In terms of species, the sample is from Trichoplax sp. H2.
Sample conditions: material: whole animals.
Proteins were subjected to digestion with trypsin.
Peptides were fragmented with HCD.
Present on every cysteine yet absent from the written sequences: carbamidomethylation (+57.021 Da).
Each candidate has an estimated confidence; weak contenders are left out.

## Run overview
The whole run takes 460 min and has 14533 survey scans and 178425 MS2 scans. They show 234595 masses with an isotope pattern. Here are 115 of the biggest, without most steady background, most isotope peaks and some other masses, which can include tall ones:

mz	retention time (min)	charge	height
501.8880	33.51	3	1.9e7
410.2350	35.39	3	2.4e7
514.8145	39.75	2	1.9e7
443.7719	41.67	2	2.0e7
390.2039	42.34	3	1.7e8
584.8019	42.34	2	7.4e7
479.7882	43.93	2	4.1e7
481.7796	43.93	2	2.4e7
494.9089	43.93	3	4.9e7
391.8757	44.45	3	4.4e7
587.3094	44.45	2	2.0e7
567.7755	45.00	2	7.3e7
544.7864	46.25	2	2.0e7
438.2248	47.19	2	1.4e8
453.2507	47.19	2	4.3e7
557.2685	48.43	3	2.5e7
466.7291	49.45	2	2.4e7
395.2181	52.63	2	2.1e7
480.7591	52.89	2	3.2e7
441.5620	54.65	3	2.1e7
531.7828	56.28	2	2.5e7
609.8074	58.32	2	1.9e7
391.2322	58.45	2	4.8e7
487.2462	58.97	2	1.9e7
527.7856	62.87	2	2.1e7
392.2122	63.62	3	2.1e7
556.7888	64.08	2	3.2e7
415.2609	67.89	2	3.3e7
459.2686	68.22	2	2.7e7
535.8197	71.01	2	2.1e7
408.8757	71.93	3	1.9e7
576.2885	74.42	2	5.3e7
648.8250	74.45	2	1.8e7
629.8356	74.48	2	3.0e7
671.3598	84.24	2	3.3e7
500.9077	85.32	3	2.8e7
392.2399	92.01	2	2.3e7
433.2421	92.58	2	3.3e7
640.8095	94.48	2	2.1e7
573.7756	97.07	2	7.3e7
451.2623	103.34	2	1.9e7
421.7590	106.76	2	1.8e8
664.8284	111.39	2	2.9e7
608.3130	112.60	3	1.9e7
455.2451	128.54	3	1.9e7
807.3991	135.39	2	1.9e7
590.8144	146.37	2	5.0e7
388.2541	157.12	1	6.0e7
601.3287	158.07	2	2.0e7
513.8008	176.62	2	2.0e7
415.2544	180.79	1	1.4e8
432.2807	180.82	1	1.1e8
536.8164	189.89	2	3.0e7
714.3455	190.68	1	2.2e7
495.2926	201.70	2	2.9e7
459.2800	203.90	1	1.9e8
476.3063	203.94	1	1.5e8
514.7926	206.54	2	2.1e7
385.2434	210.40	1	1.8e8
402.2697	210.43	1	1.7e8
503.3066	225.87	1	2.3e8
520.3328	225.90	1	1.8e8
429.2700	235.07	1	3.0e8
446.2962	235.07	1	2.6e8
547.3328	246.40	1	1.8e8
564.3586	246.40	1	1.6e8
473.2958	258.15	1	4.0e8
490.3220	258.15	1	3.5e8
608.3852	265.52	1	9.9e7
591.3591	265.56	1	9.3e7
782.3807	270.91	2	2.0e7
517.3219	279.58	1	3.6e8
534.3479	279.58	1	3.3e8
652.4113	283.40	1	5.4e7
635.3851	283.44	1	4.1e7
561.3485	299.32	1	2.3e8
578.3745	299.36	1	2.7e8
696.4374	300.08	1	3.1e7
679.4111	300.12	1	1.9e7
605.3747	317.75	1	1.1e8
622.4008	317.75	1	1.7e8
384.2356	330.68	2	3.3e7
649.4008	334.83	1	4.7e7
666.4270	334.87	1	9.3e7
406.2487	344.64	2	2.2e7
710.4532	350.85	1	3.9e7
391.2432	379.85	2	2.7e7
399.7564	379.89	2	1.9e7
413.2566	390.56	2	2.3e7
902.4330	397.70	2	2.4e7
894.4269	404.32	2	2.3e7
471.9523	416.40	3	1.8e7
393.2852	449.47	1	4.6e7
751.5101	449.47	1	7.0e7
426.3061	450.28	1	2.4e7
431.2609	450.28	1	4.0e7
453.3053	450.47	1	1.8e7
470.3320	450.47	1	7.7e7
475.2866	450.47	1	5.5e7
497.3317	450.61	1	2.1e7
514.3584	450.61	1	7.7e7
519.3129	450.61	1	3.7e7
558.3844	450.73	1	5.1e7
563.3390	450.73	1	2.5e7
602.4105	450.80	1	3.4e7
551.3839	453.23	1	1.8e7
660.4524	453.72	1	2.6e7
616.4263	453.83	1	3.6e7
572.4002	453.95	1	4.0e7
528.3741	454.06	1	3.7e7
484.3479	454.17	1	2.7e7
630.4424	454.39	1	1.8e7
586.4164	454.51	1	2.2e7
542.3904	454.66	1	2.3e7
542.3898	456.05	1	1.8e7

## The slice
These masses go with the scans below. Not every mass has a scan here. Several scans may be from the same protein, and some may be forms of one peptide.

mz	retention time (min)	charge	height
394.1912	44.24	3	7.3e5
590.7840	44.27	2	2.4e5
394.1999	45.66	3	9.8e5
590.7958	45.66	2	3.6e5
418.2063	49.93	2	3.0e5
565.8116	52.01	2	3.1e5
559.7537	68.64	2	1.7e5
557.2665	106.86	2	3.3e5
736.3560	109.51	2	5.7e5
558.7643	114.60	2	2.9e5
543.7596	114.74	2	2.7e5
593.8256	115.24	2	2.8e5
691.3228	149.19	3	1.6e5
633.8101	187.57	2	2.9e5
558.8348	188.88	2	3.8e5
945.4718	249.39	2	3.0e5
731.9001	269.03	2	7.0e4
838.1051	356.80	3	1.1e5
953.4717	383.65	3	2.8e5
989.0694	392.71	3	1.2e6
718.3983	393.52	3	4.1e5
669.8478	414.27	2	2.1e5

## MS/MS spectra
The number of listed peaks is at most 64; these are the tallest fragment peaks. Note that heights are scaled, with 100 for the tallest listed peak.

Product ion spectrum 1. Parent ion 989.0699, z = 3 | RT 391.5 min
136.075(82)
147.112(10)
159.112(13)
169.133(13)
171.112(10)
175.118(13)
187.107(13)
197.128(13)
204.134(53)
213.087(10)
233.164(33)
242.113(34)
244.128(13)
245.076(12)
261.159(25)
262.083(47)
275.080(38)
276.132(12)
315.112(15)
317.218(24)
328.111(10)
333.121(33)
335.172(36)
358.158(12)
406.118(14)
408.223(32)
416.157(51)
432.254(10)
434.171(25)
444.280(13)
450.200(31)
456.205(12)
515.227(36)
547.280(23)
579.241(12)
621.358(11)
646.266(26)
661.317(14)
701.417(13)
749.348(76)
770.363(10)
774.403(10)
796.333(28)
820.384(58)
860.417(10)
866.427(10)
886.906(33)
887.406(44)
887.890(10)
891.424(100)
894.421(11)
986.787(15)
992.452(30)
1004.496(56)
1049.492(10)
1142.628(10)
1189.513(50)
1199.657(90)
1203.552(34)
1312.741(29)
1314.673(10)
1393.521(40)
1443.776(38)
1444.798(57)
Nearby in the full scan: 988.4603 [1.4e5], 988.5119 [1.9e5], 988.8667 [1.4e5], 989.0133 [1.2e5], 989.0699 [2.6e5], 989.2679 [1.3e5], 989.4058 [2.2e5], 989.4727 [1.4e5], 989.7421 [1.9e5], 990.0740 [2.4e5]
Proposed peptide: SVGLDCECDELDYCNMIAAGIEDMGK
Chance of being right: 0.90
From: GST C-terminal domain-containing protein (TRIADDRAFT_64179, B3S5C4, Trichoplax adhaerens)
What each peak is:
147.112: y1
204.134: y2
335.172: y3
450.200: y4
579.241: y5
749.348: y7
820.384: y8
891.424: y9
1004.496: y10
187.107: b2
244.128: b3
1393.521: b12
159.112: a2
358.158: int(DEL)
406.118: int(CNM)
136.075: Y immonium

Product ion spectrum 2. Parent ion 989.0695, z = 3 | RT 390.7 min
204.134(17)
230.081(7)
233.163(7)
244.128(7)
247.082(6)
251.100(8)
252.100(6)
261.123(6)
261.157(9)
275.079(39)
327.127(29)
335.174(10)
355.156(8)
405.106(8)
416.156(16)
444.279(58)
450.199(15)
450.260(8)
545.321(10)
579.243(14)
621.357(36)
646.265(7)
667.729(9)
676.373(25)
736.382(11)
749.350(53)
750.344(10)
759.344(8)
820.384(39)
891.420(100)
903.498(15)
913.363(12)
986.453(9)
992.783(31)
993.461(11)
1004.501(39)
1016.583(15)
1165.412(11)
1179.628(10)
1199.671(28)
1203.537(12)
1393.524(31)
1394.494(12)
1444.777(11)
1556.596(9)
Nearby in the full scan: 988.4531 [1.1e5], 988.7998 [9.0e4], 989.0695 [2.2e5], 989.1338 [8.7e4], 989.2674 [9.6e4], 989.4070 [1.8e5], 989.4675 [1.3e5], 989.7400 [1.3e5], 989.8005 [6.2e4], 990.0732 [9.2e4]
The same precursor as scan 1. The peaks in common include scan 1's y2, y3, y4, y5, y7, y8, y9 and y10.
Proposed peptide: SVGLDCECDELDYCNMIAAGIEDMGK
Chance of being right: 0.90
From: GST C-terminal domain-containing protein (TRIADDRAFT_64179, B3S5C4, Trichoplax adhaerens)
What each peak is:
204.134: y2
335.174: y3
450.199: y4
579.243: y5
749.350: y7
820.384: y8
891.420: y9
1004.501: y10
244.128: b3
1165.412: b10
1393.524: b12
1556.596: b13
275.079: int(CN)
405.106: int(DCE)

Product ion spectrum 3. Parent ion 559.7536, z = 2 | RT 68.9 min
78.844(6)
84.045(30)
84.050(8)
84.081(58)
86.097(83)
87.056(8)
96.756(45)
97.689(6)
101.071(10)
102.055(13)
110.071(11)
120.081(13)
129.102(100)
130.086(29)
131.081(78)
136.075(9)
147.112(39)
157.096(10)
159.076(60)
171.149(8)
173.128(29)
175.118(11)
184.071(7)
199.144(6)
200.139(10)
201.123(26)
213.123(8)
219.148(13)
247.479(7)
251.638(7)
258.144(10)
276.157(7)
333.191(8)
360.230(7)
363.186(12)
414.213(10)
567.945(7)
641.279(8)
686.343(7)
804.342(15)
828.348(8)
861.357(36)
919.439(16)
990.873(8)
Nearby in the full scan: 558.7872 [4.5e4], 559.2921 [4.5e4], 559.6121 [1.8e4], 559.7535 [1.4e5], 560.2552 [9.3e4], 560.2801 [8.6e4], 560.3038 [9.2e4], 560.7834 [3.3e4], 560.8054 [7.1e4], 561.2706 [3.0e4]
Proposed peptide: SAVGYDYSEK
Chance of being right: 0.99
From: Src substrate cortactin (TRIADDRAFT_21918, B3RT04, Trichoplax adhaerens)
What each peak is:
147.112: y1
276.157: y2
363.186: y3
641.279: y5
804.342: y6
861.357: y7
159.076: b2
258.144: b3
129.102: y1-H2O
130.086: y1-NH3
131.081: a2
84.045: E-H2O immonium
84.081: K-NH3 immonium
102.055: E immonium
136.075: Y immonium

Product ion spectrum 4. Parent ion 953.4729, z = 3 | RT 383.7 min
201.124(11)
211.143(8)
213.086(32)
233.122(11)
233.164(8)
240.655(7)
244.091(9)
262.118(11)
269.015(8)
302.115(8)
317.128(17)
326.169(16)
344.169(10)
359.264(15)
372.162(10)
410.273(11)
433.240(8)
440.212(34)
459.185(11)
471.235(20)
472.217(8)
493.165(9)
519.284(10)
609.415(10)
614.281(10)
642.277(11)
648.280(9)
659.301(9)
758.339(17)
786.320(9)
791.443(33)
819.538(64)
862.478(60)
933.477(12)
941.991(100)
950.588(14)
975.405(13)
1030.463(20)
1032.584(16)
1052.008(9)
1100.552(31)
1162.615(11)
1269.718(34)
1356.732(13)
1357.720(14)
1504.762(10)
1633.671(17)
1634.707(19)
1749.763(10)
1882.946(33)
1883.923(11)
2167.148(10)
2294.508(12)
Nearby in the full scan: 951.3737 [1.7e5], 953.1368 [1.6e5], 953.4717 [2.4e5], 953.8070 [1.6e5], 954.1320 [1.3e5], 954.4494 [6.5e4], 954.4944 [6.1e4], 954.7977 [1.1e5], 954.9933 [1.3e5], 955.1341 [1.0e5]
Proposed peptide: SAGQDSLCGVPDINSSGDFMPLHIIVK via the M+1 peak
Chance of being right: 0.90
From: Gasdermin pore forming domain-containing protein (TRIADDRAFT_52857, B3RMM6, Trichoplax adhaerens)
What each peak is:
359.264: y3
609.415: y5
819.538: y7
410.273: y7^2
950.588: y8
1269.718: y11
1356.732: y12
1882.946: y17
941.991: y17^2
459.185: b5
659.301: b7
975.405: b10
933.477: y17-NH3^2
642.277: b7-NH3
317.128: int(CGV)
326.169: int(PDI)
440.212: int(PDIN)
614.281: int(PDINSS)

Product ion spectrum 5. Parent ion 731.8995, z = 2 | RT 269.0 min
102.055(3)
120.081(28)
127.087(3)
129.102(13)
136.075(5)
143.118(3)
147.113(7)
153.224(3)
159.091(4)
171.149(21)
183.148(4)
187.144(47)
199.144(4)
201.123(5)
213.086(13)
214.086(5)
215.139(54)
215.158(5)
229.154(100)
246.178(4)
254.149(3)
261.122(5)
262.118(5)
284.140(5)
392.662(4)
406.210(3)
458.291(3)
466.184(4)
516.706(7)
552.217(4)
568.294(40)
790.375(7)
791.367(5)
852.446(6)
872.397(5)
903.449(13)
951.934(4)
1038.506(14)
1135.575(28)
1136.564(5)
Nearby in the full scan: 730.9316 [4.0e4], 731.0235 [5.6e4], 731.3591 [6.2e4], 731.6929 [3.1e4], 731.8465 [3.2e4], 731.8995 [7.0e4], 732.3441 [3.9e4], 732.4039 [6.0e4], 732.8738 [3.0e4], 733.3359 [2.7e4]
Proposed peptide: TILPWDYQTVVK
Chance of being right: 0.99
From: 2-oxoisovalerate dehydrogenase subunit beta, mitochondrial (TRIADDRAFT_25751, B3RY61, Trichoplax adhaerens)
What each peak is:
147.113: y1
246.178: y2
852.446: y7
1135.575: y9
568.294: y9^2
215.139: b2
129.102: y1-H2O
229.154: y2-NH3
187.144: a2
171.149: int(VV-CO)
199.144: int(VV)
201.123: int(TV)
284.140: int(PW)
136.075: Y immonium
159.091: W immonium

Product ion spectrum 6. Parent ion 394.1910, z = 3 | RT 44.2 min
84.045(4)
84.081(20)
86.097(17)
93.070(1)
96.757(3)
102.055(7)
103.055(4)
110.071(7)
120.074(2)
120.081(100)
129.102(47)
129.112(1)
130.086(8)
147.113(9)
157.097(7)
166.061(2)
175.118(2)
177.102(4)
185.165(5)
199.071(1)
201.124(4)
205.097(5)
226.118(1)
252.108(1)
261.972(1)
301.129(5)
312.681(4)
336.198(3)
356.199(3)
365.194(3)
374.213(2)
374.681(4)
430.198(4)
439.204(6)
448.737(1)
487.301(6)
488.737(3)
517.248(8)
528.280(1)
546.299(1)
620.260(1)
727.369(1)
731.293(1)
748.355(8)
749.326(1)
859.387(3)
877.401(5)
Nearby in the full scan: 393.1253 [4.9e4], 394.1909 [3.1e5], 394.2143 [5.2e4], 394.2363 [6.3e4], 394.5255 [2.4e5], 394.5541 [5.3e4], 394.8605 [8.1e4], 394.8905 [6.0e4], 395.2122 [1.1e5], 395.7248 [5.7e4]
Proposed peptide: FGVESDRQDK
Chance of being right: 0.99
From: Src substrate cortactin (TRIADDRAFT_21918, B3RT04, Trichoplax adhaerens)
What each peak is:
147.113: y1
546.299: y4
748.355: y6
374.681: y6^2
877.401: y7
439.204: y7^2
488.737: y8^2
517.248: y9^2
205.097: b2
129.102: y1-H2O
130.086: y1-NH3
859.387: y7-H2O
430.198: y7-H2O^2
177.102: a2
157.097: int(GV)
84.045: E-H2O immonium
84.081: K-NH3 immonium
102.055: E immonium
120.081: F immonium
129.112: R immonium

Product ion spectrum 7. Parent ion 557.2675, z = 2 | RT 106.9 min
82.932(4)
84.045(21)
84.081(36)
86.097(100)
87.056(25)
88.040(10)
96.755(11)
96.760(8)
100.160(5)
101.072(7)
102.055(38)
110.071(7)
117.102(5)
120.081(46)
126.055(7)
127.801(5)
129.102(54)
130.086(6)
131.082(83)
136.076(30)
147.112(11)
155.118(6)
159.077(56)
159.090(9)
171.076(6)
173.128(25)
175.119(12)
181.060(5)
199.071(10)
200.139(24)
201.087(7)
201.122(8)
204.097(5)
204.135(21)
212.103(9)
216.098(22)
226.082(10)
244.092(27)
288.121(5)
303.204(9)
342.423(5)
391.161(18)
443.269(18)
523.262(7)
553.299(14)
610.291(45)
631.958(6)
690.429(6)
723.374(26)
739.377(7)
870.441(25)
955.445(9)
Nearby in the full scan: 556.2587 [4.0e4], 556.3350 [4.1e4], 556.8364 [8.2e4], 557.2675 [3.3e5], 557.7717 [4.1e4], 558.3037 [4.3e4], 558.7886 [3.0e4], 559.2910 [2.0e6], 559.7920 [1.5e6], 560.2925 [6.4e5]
Proposed peptide: SAESWSYVGK
Chance of being right: 0.90
From: Src substrate cortactin (TRIADDRAFT_21918, B3RT04, Trichoplax adhaerens)
What each peak is:
147.112: y1
204.135: y2
303.204: y3
553.299: y5
739.377: y6
955.445: y8
159.077: b2
288.121: b3
129.102: y1-H2O
130.086: y1-NH3
131.082: a2
84.045: E-H2O immonium
84.081: K-NH3 immonium
102.055: E immonium
136.076: Y immonium
159.090: W immonium

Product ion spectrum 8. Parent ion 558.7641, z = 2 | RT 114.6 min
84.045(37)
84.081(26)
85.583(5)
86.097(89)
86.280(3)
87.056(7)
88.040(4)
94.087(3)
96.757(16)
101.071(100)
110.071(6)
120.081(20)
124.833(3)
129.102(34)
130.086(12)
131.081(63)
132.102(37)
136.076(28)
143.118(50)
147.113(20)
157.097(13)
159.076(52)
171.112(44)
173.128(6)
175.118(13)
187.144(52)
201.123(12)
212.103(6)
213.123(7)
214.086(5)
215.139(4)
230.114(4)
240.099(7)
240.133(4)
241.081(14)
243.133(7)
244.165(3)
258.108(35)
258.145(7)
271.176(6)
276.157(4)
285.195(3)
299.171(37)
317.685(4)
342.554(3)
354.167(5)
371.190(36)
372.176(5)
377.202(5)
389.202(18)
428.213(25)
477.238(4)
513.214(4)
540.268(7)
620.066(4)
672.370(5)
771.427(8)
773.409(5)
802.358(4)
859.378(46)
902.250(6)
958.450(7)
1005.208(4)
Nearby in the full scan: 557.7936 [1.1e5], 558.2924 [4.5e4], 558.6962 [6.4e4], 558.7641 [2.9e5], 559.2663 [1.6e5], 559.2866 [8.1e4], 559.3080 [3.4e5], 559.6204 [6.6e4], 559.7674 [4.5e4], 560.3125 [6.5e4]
Proposed peptide: SAVGFDYTEK
Chance of being right: 0.99
From: Src substrate cortactin (TRIADDRAFT_21918, B3RT04, Trichoplax adhaerens)
What each peak is:
147.113: y1
276.157: y2
377.202: y3
540.268: y4
802.358: y6
859.378: y7
958.450: y8
159.076: b2
258.145: b3
129.102: y1-H2O
130.086: y1-NH3
240.133: b3-H2O
131.081: a2
84.045: E-H2O immonium
84.081: K-NH3 immonium
88.040: D immonium
120.081: F immonium
136.076: Y immonium

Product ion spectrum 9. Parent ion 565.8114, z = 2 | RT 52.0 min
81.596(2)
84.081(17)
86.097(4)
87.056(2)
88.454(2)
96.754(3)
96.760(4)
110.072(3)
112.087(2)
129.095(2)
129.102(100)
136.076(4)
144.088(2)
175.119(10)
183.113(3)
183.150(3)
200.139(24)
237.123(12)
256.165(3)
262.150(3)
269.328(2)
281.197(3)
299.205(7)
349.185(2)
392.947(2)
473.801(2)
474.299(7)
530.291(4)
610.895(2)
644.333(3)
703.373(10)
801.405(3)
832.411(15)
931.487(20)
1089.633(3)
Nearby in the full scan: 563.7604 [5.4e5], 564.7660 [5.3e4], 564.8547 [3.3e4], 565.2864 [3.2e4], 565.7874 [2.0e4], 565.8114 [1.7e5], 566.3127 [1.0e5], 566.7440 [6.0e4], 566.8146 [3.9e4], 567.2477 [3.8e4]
Proposed peptide: AKVENDLVSR
Chance of being right: 0.99
From: Gasdermin pore forming domain-containing protein (TRIADDRAFT_52857, B3RMM6, Trichoplax adhaerens)
What each peak is:
175.119: y1
262.150: y2
474.299: y4
703.373: y6
832.411: y7
931.487: y8
530.291: y9^2
200.139: b2
299.205: b3
183.113: b2-NH3
281.197: b3-H2O
84.081: K-NH3 immonium
86.097: L/I immonium
87.056: N immonium
112.087: R-NH3 immonium

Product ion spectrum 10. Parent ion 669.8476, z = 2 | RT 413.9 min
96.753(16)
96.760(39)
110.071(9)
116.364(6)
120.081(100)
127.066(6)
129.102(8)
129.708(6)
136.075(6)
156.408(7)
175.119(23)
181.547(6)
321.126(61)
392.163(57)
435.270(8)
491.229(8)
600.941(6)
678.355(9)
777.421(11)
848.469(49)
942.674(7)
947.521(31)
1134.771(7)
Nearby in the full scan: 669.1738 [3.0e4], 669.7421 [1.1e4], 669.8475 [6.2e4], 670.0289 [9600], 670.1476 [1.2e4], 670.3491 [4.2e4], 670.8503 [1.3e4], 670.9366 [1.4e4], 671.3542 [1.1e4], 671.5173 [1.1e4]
Proposed peptide: (+42.01)-MFAVAVNEFIR
Chance of being right: 0.99
From: Gasdermin pore forming domain-containing protein (TRIADDRAFT_52857, B3RMM6, Trichoplax adhaerens)
What each peak is:
175.119: y1
435.270: y3
678.355: y5
777.421: y6
848.469: y7
947.521: y8
321.126: b2
392.163: b3
491.229: b4
120.081: F immonium

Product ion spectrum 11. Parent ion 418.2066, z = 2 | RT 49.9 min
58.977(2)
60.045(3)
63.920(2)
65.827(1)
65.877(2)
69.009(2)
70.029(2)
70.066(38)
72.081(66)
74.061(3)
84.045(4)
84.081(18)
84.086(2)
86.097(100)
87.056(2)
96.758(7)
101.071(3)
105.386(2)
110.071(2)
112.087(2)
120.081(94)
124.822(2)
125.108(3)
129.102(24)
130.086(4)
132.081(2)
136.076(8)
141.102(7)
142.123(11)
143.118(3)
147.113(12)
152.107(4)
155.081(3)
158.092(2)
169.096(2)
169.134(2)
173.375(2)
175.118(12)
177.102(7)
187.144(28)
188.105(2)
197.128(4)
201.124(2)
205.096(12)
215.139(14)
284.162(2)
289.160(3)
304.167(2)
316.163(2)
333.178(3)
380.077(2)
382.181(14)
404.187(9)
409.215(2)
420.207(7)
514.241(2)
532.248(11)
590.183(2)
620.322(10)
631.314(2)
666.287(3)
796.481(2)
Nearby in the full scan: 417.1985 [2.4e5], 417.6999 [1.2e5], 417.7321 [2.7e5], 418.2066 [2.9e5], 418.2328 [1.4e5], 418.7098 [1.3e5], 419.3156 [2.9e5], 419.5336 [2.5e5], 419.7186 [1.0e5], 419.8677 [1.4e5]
Proposed peptide: FGVQNDR
Chance of being right: 0.80
From: Src substrate cortactin (TRIADDRAFT_21918, B3RT04, Trichoplax adhaerens), if the peptide is right
What each peak is:
175.118: y1
404.187: y3
532.248: y4
631.314: y5
316.163: y5^2
205.096: b2
304.167: b3
158.092: y1-NH3
514.241: y4-H2O
177.102: a2
72.081: V immonium
84.045: Q-NH3 immonium
87.056: N immonium
101.071: Q immonium
112.087: R-NH3 immonium
120.081: F immonium

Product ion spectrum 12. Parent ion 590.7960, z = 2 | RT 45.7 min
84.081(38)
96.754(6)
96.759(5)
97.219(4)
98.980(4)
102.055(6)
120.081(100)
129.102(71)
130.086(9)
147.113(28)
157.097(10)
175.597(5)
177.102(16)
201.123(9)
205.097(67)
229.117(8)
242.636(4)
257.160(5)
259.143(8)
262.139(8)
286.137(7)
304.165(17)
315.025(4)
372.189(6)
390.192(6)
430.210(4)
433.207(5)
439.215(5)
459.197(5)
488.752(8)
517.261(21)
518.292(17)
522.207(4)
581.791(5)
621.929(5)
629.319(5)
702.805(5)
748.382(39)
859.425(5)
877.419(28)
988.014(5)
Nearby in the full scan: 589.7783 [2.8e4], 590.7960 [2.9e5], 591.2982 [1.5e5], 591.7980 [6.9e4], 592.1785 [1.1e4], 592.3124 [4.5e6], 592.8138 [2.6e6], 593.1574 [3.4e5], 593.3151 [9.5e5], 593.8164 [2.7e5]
Proposed peptide: FGVETEKQDK
Chance of being right: 0.99
From: Src substrate cortactin (TRIADDRAFT_21918, B3RT04, Trichoplax adhaerens)
What each peak is:
147.113: y1
262.139: y2
518.292: y4
748.382: y6
877.419: y7
439.215: y7^2
488.752: y8^2
517.261: y9^2
205.097: b2
304.165: b3
433.207: b4
129.102: y1-H2O
130.086: y1-NH3
372.189: y3-H2O
629.319: y5-H2O
430.210: y7-H2O^2
177.102: a2
581.791: parent-H2O^2
157.097: int(GV)
201.123: int(VE-CO)
229.117: int(VE)
257.160: int(KQ)
286.137: int(GVE)
84.081: K-NH3 immonium
102.055: E immonium
120.081: F immonium

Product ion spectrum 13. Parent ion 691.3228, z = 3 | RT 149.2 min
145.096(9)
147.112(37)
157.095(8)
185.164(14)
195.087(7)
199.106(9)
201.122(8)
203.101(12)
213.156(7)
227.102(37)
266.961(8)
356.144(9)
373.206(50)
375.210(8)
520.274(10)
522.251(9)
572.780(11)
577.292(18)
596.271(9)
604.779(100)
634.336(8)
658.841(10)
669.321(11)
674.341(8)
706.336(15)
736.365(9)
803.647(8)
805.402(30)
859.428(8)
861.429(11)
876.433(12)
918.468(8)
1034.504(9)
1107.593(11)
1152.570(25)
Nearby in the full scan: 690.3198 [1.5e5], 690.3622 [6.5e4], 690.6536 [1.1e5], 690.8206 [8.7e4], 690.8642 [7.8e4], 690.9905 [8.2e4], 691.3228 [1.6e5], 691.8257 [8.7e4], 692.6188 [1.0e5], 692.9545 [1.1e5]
Proposed peptide: no confident match

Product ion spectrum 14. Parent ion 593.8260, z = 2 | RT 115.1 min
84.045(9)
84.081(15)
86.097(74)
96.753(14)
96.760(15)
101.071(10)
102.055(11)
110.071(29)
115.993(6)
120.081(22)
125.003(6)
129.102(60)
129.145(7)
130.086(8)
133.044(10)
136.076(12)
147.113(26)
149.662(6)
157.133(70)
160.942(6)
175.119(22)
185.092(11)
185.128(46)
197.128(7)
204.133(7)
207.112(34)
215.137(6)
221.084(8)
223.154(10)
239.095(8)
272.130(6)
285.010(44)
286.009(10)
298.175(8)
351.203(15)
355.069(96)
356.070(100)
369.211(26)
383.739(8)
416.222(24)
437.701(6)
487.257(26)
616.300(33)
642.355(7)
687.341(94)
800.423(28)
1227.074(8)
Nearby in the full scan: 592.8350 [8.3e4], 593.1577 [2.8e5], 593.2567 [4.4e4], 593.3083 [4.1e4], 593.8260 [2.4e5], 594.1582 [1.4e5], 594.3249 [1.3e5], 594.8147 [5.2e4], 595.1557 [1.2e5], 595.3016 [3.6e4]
Proposed peptide: AITTLAEAPSGR
Chance of being right: 0.99
From: Condensin complex subunit 1 C-terminal domain-containing protein (TRIADDRAFT_63484, B3RKQ2, Trichoplax adhaerens)
What each peak is:
175.119: y1
416.222: y4
487.257: y5
616.300: y6
687.341: y7
800.423: y8
185.128: b2
369.211: b4-H2O
157.133: a2
84.045: E-H2O immonium
86.097: L/I immonium
102.055: E immonium

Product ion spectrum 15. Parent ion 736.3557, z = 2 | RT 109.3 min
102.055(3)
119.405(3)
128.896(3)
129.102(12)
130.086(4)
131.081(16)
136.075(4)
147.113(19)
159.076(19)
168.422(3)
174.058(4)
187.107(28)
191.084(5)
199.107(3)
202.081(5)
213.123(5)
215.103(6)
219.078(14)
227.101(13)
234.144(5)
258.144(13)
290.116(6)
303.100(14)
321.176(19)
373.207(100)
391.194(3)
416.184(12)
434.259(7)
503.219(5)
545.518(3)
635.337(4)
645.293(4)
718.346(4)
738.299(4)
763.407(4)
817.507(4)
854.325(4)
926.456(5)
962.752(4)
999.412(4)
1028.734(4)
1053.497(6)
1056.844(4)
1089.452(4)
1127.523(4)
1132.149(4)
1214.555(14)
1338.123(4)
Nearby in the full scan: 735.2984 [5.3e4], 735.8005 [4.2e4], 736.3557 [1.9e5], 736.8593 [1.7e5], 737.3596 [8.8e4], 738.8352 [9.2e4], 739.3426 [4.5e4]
Proposed peptide: SAVSNSYQYVPEK
Chance of being right: 0.99
From: Src substrate cortactin (TRIADDRAFT_21918, B3RT04, Trichoplax adhaerens)
What each peak is:
147.113: y1
373.207: y3
635.337: y5
763.407: y6
926.456: y7
1127.523: y9
1214.555: y10
159.076: b2
258.144: b3
129.102: y1-H2O
130.086: y1-NH3
131.081: a2
187.107: int(VS)
199.107: int(PE-CO)
202.081: int(SN)
227.101: int(PE)
391.194: int(QYV)
102.055: E immonium
136.075: Y immonium

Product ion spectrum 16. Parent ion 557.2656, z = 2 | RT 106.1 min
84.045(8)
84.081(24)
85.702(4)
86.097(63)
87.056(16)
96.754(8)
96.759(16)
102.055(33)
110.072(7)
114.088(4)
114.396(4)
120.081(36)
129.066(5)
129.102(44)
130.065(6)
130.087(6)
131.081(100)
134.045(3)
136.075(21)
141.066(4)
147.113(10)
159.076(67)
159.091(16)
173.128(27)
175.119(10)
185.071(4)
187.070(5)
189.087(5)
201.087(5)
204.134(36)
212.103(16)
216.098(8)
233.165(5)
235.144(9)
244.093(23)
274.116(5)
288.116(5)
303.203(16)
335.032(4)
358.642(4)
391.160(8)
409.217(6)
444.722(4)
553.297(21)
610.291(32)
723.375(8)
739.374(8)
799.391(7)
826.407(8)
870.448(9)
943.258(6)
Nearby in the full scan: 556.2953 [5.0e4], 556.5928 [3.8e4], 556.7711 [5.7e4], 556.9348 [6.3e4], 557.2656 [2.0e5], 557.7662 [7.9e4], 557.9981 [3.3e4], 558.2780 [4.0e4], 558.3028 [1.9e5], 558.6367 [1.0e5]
Same precursor as scan 7. The peaks in common include that scan's b2, b3, y1, y2, y3, y5 and y6.
Proposed peptide: SAESWSYVGK
Chance of being right: 0.99
From: Src substrate cortactin (TRIADDRAFT_21918, B3RT04, Trichoplax adhaerens)
What each peak is:
147.113: y1
204.134: y2
303.203: y3
553.297: y5
739.374: y6
826.407: y7
159.076: b2
288.116: b3
129.102: y1-H2O
130.087: y1-NH3
141.066: b2-H2O
131.081: a2
84.045: E-H2O immonium
84.081: K-NH3 immonium
102.055: E immonium
136.075: Y immonium
159.091: W immonium

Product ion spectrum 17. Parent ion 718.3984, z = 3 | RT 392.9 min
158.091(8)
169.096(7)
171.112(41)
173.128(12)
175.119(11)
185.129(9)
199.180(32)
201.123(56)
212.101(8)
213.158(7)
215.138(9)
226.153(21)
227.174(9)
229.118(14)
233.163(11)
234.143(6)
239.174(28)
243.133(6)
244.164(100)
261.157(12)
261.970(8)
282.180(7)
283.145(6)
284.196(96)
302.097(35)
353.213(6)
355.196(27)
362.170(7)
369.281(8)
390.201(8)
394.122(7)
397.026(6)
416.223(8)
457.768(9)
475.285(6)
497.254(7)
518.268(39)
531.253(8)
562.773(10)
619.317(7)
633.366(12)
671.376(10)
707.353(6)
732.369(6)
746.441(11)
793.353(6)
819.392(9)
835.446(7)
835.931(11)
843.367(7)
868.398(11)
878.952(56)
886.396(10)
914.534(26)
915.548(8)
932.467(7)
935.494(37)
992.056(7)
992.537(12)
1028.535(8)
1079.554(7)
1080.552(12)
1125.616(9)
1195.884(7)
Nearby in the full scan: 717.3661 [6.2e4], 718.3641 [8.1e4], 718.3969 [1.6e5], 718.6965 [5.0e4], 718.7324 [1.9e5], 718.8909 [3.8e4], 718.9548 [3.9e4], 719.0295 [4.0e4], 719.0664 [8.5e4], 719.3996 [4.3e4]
Proposed peptide: GLLLSCIRDPNPAIFLEPK
Chance of being right: 0.99
From: 2-oxoisovalerate dehydrogenase subunit beta, mitochondrial (TRIADDRAFT_25751, B3RY61, Trichoplax adhaerens)
What each peak is:
244.164: y2
633.366: y5
746.441: y6
914.534: y8
457.768: y8^2
835.446: y14^2
878.952: y15^2
935.494: y16^2
171.112: b2
284.196: b3
1125.616: b10
226.153: y2-H2O
355.196: y3-H2O
169.096: int(PA)
173.128: int(LS-CO)
185.129: int(AI)
199.180: int(LL-CO)
201.123: int(LS)
212.101: int(PN)
215.138: int(LE-CO)
227.174: int(LL)
233.163: int(IF-CO)
243.133: int(LE)
261.157: int(IF)
282.180: int(PAI)
390.201: int(FLE)
671.376: int(PAIFLE)

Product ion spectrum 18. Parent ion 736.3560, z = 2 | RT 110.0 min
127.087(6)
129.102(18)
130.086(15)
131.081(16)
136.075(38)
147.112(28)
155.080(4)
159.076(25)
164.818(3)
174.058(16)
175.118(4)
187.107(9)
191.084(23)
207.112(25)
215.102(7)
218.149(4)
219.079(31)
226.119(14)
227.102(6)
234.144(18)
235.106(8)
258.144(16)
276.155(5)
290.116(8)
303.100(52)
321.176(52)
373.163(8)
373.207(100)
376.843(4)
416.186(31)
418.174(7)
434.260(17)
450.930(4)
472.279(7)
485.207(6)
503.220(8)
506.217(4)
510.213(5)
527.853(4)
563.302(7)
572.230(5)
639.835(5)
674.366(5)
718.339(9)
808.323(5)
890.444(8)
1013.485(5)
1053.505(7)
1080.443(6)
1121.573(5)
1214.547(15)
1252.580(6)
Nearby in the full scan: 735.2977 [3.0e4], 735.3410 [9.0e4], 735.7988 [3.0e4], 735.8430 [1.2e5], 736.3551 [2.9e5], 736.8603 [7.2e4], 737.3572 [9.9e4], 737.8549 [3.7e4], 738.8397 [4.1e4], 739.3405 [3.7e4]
The same precursor as scan 15. Shared peaks include that scan's b2, b3, y1 and y3.
Proposed peptide: SAVSNSYQYVPEK
Chance of being right: 0.99
From: Src substrate cortactin (TRIADDRAFT_21918, B3RT04, Trichoplax adhaerens)
What each peak is:
147.112: y1
276.155: y2
373.207: y3
472.279: y4
1013.485: y8
159.076: b2
258.144: b3
129.102: y1-H2O
130.086: y1-NH3
131.081: a2
136.075: Y immonium

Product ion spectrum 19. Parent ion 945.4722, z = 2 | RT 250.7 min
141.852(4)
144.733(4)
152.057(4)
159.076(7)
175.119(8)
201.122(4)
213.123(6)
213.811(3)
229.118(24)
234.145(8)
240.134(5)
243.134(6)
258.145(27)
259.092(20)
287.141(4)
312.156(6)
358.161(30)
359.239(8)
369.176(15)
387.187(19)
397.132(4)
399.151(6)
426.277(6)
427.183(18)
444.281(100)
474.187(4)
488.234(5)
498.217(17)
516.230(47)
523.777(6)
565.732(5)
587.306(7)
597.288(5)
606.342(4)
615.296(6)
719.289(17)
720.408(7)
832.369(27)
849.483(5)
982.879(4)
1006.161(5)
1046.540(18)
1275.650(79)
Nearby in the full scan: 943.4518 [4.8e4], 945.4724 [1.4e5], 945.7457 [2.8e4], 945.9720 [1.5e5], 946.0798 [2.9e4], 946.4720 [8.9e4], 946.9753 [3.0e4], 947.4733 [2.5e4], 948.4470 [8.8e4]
Proposed peptide: SAVEEVPVDDYEIPLSK
Chance of being right: 0.99
From: 2-oxoisovalerate dehydrogenase subunit beta, mitochondrial (TRIADDRAFT_25751, B3RY61, Trichoplax adhaerens)
What each peak is:
234.145: y2
444.281: y4
1275.650: y11
159.076: b2
258.145: b3
387.187: b4
516.230: b5
615.296: b6
240.134: b3-H2O
369.176: b4-H2O
498.217: b5-H2O
597.288: b6-H2O
488.234: a5
587.306: a6
201.122: int(LS)
229.118: int(VE)
243.134: int(EI)
259.092: int(EE)
312.156: int(PVD)
358.161: int(VEE)
427.183: int(PVDD)
719.289: int(PVDDYE)

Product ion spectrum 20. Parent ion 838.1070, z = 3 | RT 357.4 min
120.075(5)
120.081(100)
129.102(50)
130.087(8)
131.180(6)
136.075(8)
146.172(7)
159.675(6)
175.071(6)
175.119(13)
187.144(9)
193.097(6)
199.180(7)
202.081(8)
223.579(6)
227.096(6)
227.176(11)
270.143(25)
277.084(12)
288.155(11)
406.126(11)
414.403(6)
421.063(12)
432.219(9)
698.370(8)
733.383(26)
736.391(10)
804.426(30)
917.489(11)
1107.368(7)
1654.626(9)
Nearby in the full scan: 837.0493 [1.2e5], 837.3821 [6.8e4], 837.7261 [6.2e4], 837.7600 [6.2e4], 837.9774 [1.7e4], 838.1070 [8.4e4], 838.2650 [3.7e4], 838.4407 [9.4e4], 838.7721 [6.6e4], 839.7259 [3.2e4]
Proposed peptide: LVVSHEAPITSGFGAEIASTIQER
Chance of being right: 0.90
From: 2-oxoisovalerate dehydrogenase subunit beta, mitochondrial (TRIADDRAFT_25751, B3RY61, Trichoplax adhaerens)
What each peak is:
175.119: y1
432.219: y3
733.383: y6
804.426: y7
917.489: y8
736.391: b7
698.370: b14^2
120.081: F immonium

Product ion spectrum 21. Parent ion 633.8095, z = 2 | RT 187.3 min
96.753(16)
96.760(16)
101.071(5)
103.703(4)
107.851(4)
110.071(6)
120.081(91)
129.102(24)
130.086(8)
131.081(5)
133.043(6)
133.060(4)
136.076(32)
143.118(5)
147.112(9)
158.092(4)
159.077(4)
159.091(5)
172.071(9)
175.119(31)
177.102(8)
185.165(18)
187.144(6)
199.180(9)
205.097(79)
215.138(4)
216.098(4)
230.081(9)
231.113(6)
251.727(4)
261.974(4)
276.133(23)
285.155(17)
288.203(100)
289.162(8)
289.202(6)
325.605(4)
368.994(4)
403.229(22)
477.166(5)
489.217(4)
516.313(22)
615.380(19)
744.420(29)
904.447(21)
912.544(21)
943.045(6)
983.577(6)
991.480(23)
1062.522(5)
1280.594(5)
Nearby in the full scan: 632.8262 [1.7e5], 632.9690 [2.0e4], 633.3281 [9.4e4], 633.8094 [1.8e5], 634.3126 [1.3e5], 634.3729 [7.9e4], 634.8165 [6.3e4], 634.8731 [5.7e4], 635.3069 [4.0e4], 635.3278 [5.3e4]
Proposed peptide: FGASCEVIDLR
Chance of being right: 0.99
From: 2-oxoisovalerate dehydrogenase subunit beta, mitochondrial (TRIADDRAFT_25751, B3RY61, Trichoplax adhaerens)
What each peak is:
175.119: y1
288.203: y2
403.229: y3
516.313: y4
615.380: y5
744.420: y6
904.447: y7
991.480: y8
1062.522: y9
205.097: b2
276.133: b3
158.092: y1-NH3
177.102: a2
131.081: int(AS-CO)
159.077: int(AS)
216.098: int(GAS)
120.081: F immonium
133.043: C(cam) immonium

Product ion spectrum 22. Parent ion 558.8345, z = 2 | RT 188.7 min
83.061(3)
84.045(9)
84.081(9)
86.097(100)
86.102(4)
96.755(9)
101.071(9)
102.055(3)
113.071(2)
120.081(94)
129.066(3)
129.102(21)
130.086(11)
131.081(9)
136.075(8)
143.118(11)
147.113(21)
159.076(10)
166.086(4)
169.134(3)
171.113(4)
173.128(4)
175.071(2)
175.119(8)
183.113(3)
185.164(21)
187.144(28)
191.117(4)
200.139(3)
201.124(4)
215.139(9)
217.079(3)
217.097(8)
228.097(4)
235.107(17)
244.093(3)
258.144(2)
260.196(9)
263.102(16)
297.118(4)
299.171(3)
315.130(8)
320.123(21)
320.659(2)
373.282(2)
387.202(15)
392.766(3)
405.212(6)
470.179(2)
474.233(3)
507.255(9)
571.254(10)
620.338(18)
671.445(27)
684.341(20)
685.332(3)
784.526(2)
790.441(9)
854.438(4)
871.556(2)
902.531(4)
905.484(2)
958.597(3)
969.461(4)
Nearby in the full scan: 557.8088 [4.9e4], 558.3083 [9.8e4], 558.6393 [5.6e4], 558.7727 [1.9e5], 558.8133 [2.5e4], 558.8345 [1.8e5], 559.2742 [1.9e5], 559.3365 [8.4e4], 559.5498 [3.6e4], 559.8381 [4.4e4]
Proposed peptide: ASSSIGLQILK
Chance of being right: 0.99
From: Gasdermin pore forming domain-containing protein (TRIADDRAFT_52857, B3RMM6, Trichoplax adhaerens)
What each peak is:
147.113: y1
260.196: y2
373.282: y3
671.445: y6
784.526: y7
392.766: y7^2
871.556: y8
958.597: y9
159.076: b2
129.102: y1-H2O
130.086: y1-NH3
228.097: b3-H2O
315.130: b4-H2O
131.081: a2
258.144: int(SIG)
299.171: int(GLQ)
84.045: Q-NH3 immonium
84.081: K-NH3 immonium
86.097: L/I immonium
101.071: Q immonium
Probable co-eluting peptide: FDGILGM(+15.99)GYK, charge 2, m/z 558.77; its peaks: b2 263.102, b3 320.123, y5 571.254, y6 684.341, y8 854.438

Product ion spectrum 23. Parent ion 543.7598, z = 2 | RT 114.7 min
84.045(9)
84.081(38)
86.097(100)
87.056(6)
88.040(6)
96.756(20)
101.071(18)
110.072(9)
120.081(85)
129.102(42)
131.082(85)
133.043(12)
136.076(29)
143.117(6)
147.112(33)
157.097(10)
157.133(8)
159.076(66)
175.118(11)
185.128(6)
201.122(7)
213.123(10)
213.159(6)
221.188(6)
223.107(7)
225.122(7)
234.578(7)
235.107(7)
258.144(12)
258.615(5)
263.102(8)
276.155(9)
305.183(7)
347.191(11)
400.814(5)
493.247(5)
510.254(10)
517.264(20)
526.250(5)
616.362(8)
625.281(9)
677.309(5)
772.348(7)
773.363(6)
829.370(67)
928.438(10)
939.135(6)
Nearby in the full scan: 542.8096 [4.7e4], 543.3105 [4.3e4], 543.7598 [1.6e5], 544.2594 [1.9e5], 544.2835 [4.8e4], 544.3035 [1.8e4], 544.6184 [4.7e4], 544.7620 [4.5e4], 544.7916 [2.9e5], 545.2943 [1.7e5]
Proposed peptide: SAVGFDYAEK
Chance of being right: 0.99
From: Src substrate cortactin (TRIADDRAFT_21918, B3RT04, Trichoplax adhaerens)
What each peak is:
147.112: y1
276.155: y2
347.191: y3
510.254: y4
625.281: y5
772.348: y6
829.370: y7
928.438: y8
159.076: b2
258.144: b3
129.102: y1-H2O
131.082: a2
157.097: int(VG)
235.107: int(YA)
263.102: int(FD)
84.045: E-H2O immonium
84.081: K-NH3 immonium
88.040: D immonium
120.081: F immonium
136.076: Y immonium

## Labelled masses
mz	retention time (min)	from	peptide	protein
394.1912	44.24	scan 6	FGVESDRQDK	Src substrate cortactin (B3RT04)
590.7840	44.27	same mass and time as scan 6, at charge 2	FGVESDRQDK	Src substrate cortactin (B3RT04)
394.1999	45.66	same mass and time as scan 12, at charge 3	FGVETEKQDK	Src substrate cortactin (B3RT04)
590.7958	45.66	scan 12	FGVETEKQDK	Src substrate cortactin (B3RT04)
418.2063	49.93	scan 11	FGVQNDR (uncertain)	Src substrate cortactin (B3RT04), if the peptide is right
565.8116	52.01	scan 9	AKVENDLVSR	Gasdermin pore forming domain-containing protein (B3RMM6)
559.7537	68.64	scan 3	SAVGYDYSEK	Src substrate cortactin (B3RT04)
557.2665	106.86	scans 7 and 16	SAESWSYVGK	Src substrate cortactin (B3RT04)
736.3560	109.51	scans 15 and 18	SAVSNSYQYVPEK	Src substrate cortactin (B3RT04)
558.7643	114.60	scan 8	SAVGFDYTEK	Src substrate cortactin (B3RT04)
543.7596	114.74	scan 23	SAVGFDYAEK	Src substrate cortactin (B3RT04)
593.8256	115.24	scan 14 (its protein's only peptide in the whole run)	AITTLAEAPSGR	Condensin complex subunit 1 C-terminal domain-containing protein (B3RKQ2) (rests on one peptide)
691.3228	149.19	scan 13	unknown	-
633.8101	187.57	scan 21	FGASCEVIDLR	2-oxoisovalerate dehydrogenase subunit beta, mitochondrial (B3RY61)
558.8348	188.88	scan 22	ASSSIGLQILK	Gasdermin pore forming domain-containing protein (B3RMM6)
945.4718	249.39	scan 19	SAVEEVPVDDYEIPLSK	2-oxoisovalerate dehydrogenase subunit beta, mitochondrial (B3RY61)
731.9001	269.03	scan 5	TILPWDYQTVVK	2-oxoisovalerate dehydrogenase subunit beta, mitochondrial (B3RY61)
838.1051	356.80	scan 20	LVVSHEAPITSGFGAEIASTIQER	2-oxoisovalerate dehydrogenase subunit beta, mitochondrial (B3RY61)
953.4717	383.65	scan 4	SAGQDSLCGVPDINSSGDFMPLHIIVK via the M+1 peak	Gasdermin pore forming domain-containing protein (B3RMM6)
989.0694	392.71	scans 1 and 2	SVGLDCECDELDYCNMIAAGIEDMGK	GST C-terminal domain-containing protein (B3S5C4)
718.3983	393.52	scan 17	GLLLSCIRDPNPAIFLEPK	2-oxoisovalerate dehydrogenase subunit beta, mitochondrial (B3RY61)
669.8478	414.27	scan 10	(+42.01)-MFAVAVNEFIR	Gasdermin pore forming domain-containing protein (B3RMM6)

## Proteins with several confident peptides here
- Scans 3, 6, 7, 8, 12, 15, 16, 18 and 23: 7 peptides of Src substrate cortactin (TRIADDRAFT_21918, B3RT04, Trichoplax adhaerens). These scans cover residues 98-110, 135-144, 172-181, 209-218, 246-255, 273-282 and 310-319 of its 321 residues. Scan 11 may belong here too.
- Scans 4, 9, 10 and 22: 4 peptides of Gasdermin pore forming domain-containing protein (TRIADDRAFT_52857, B3RMM6, Trichoplax adhaerens). These scans cover residues 1-38, 89-99 and 140-149 of its 250 residues.
- Scans 5, 17, 19, 20 and 21: 5 peptides of 2-oxoisovalerate dehydrogenase subunit beta, mitochondrial (TRIADDRAFT_25751, B3RY61, Trichoplax adhaerens). These scans cover residues 158-176, 181-197, 230-252 and 260-283 of its 327 residues.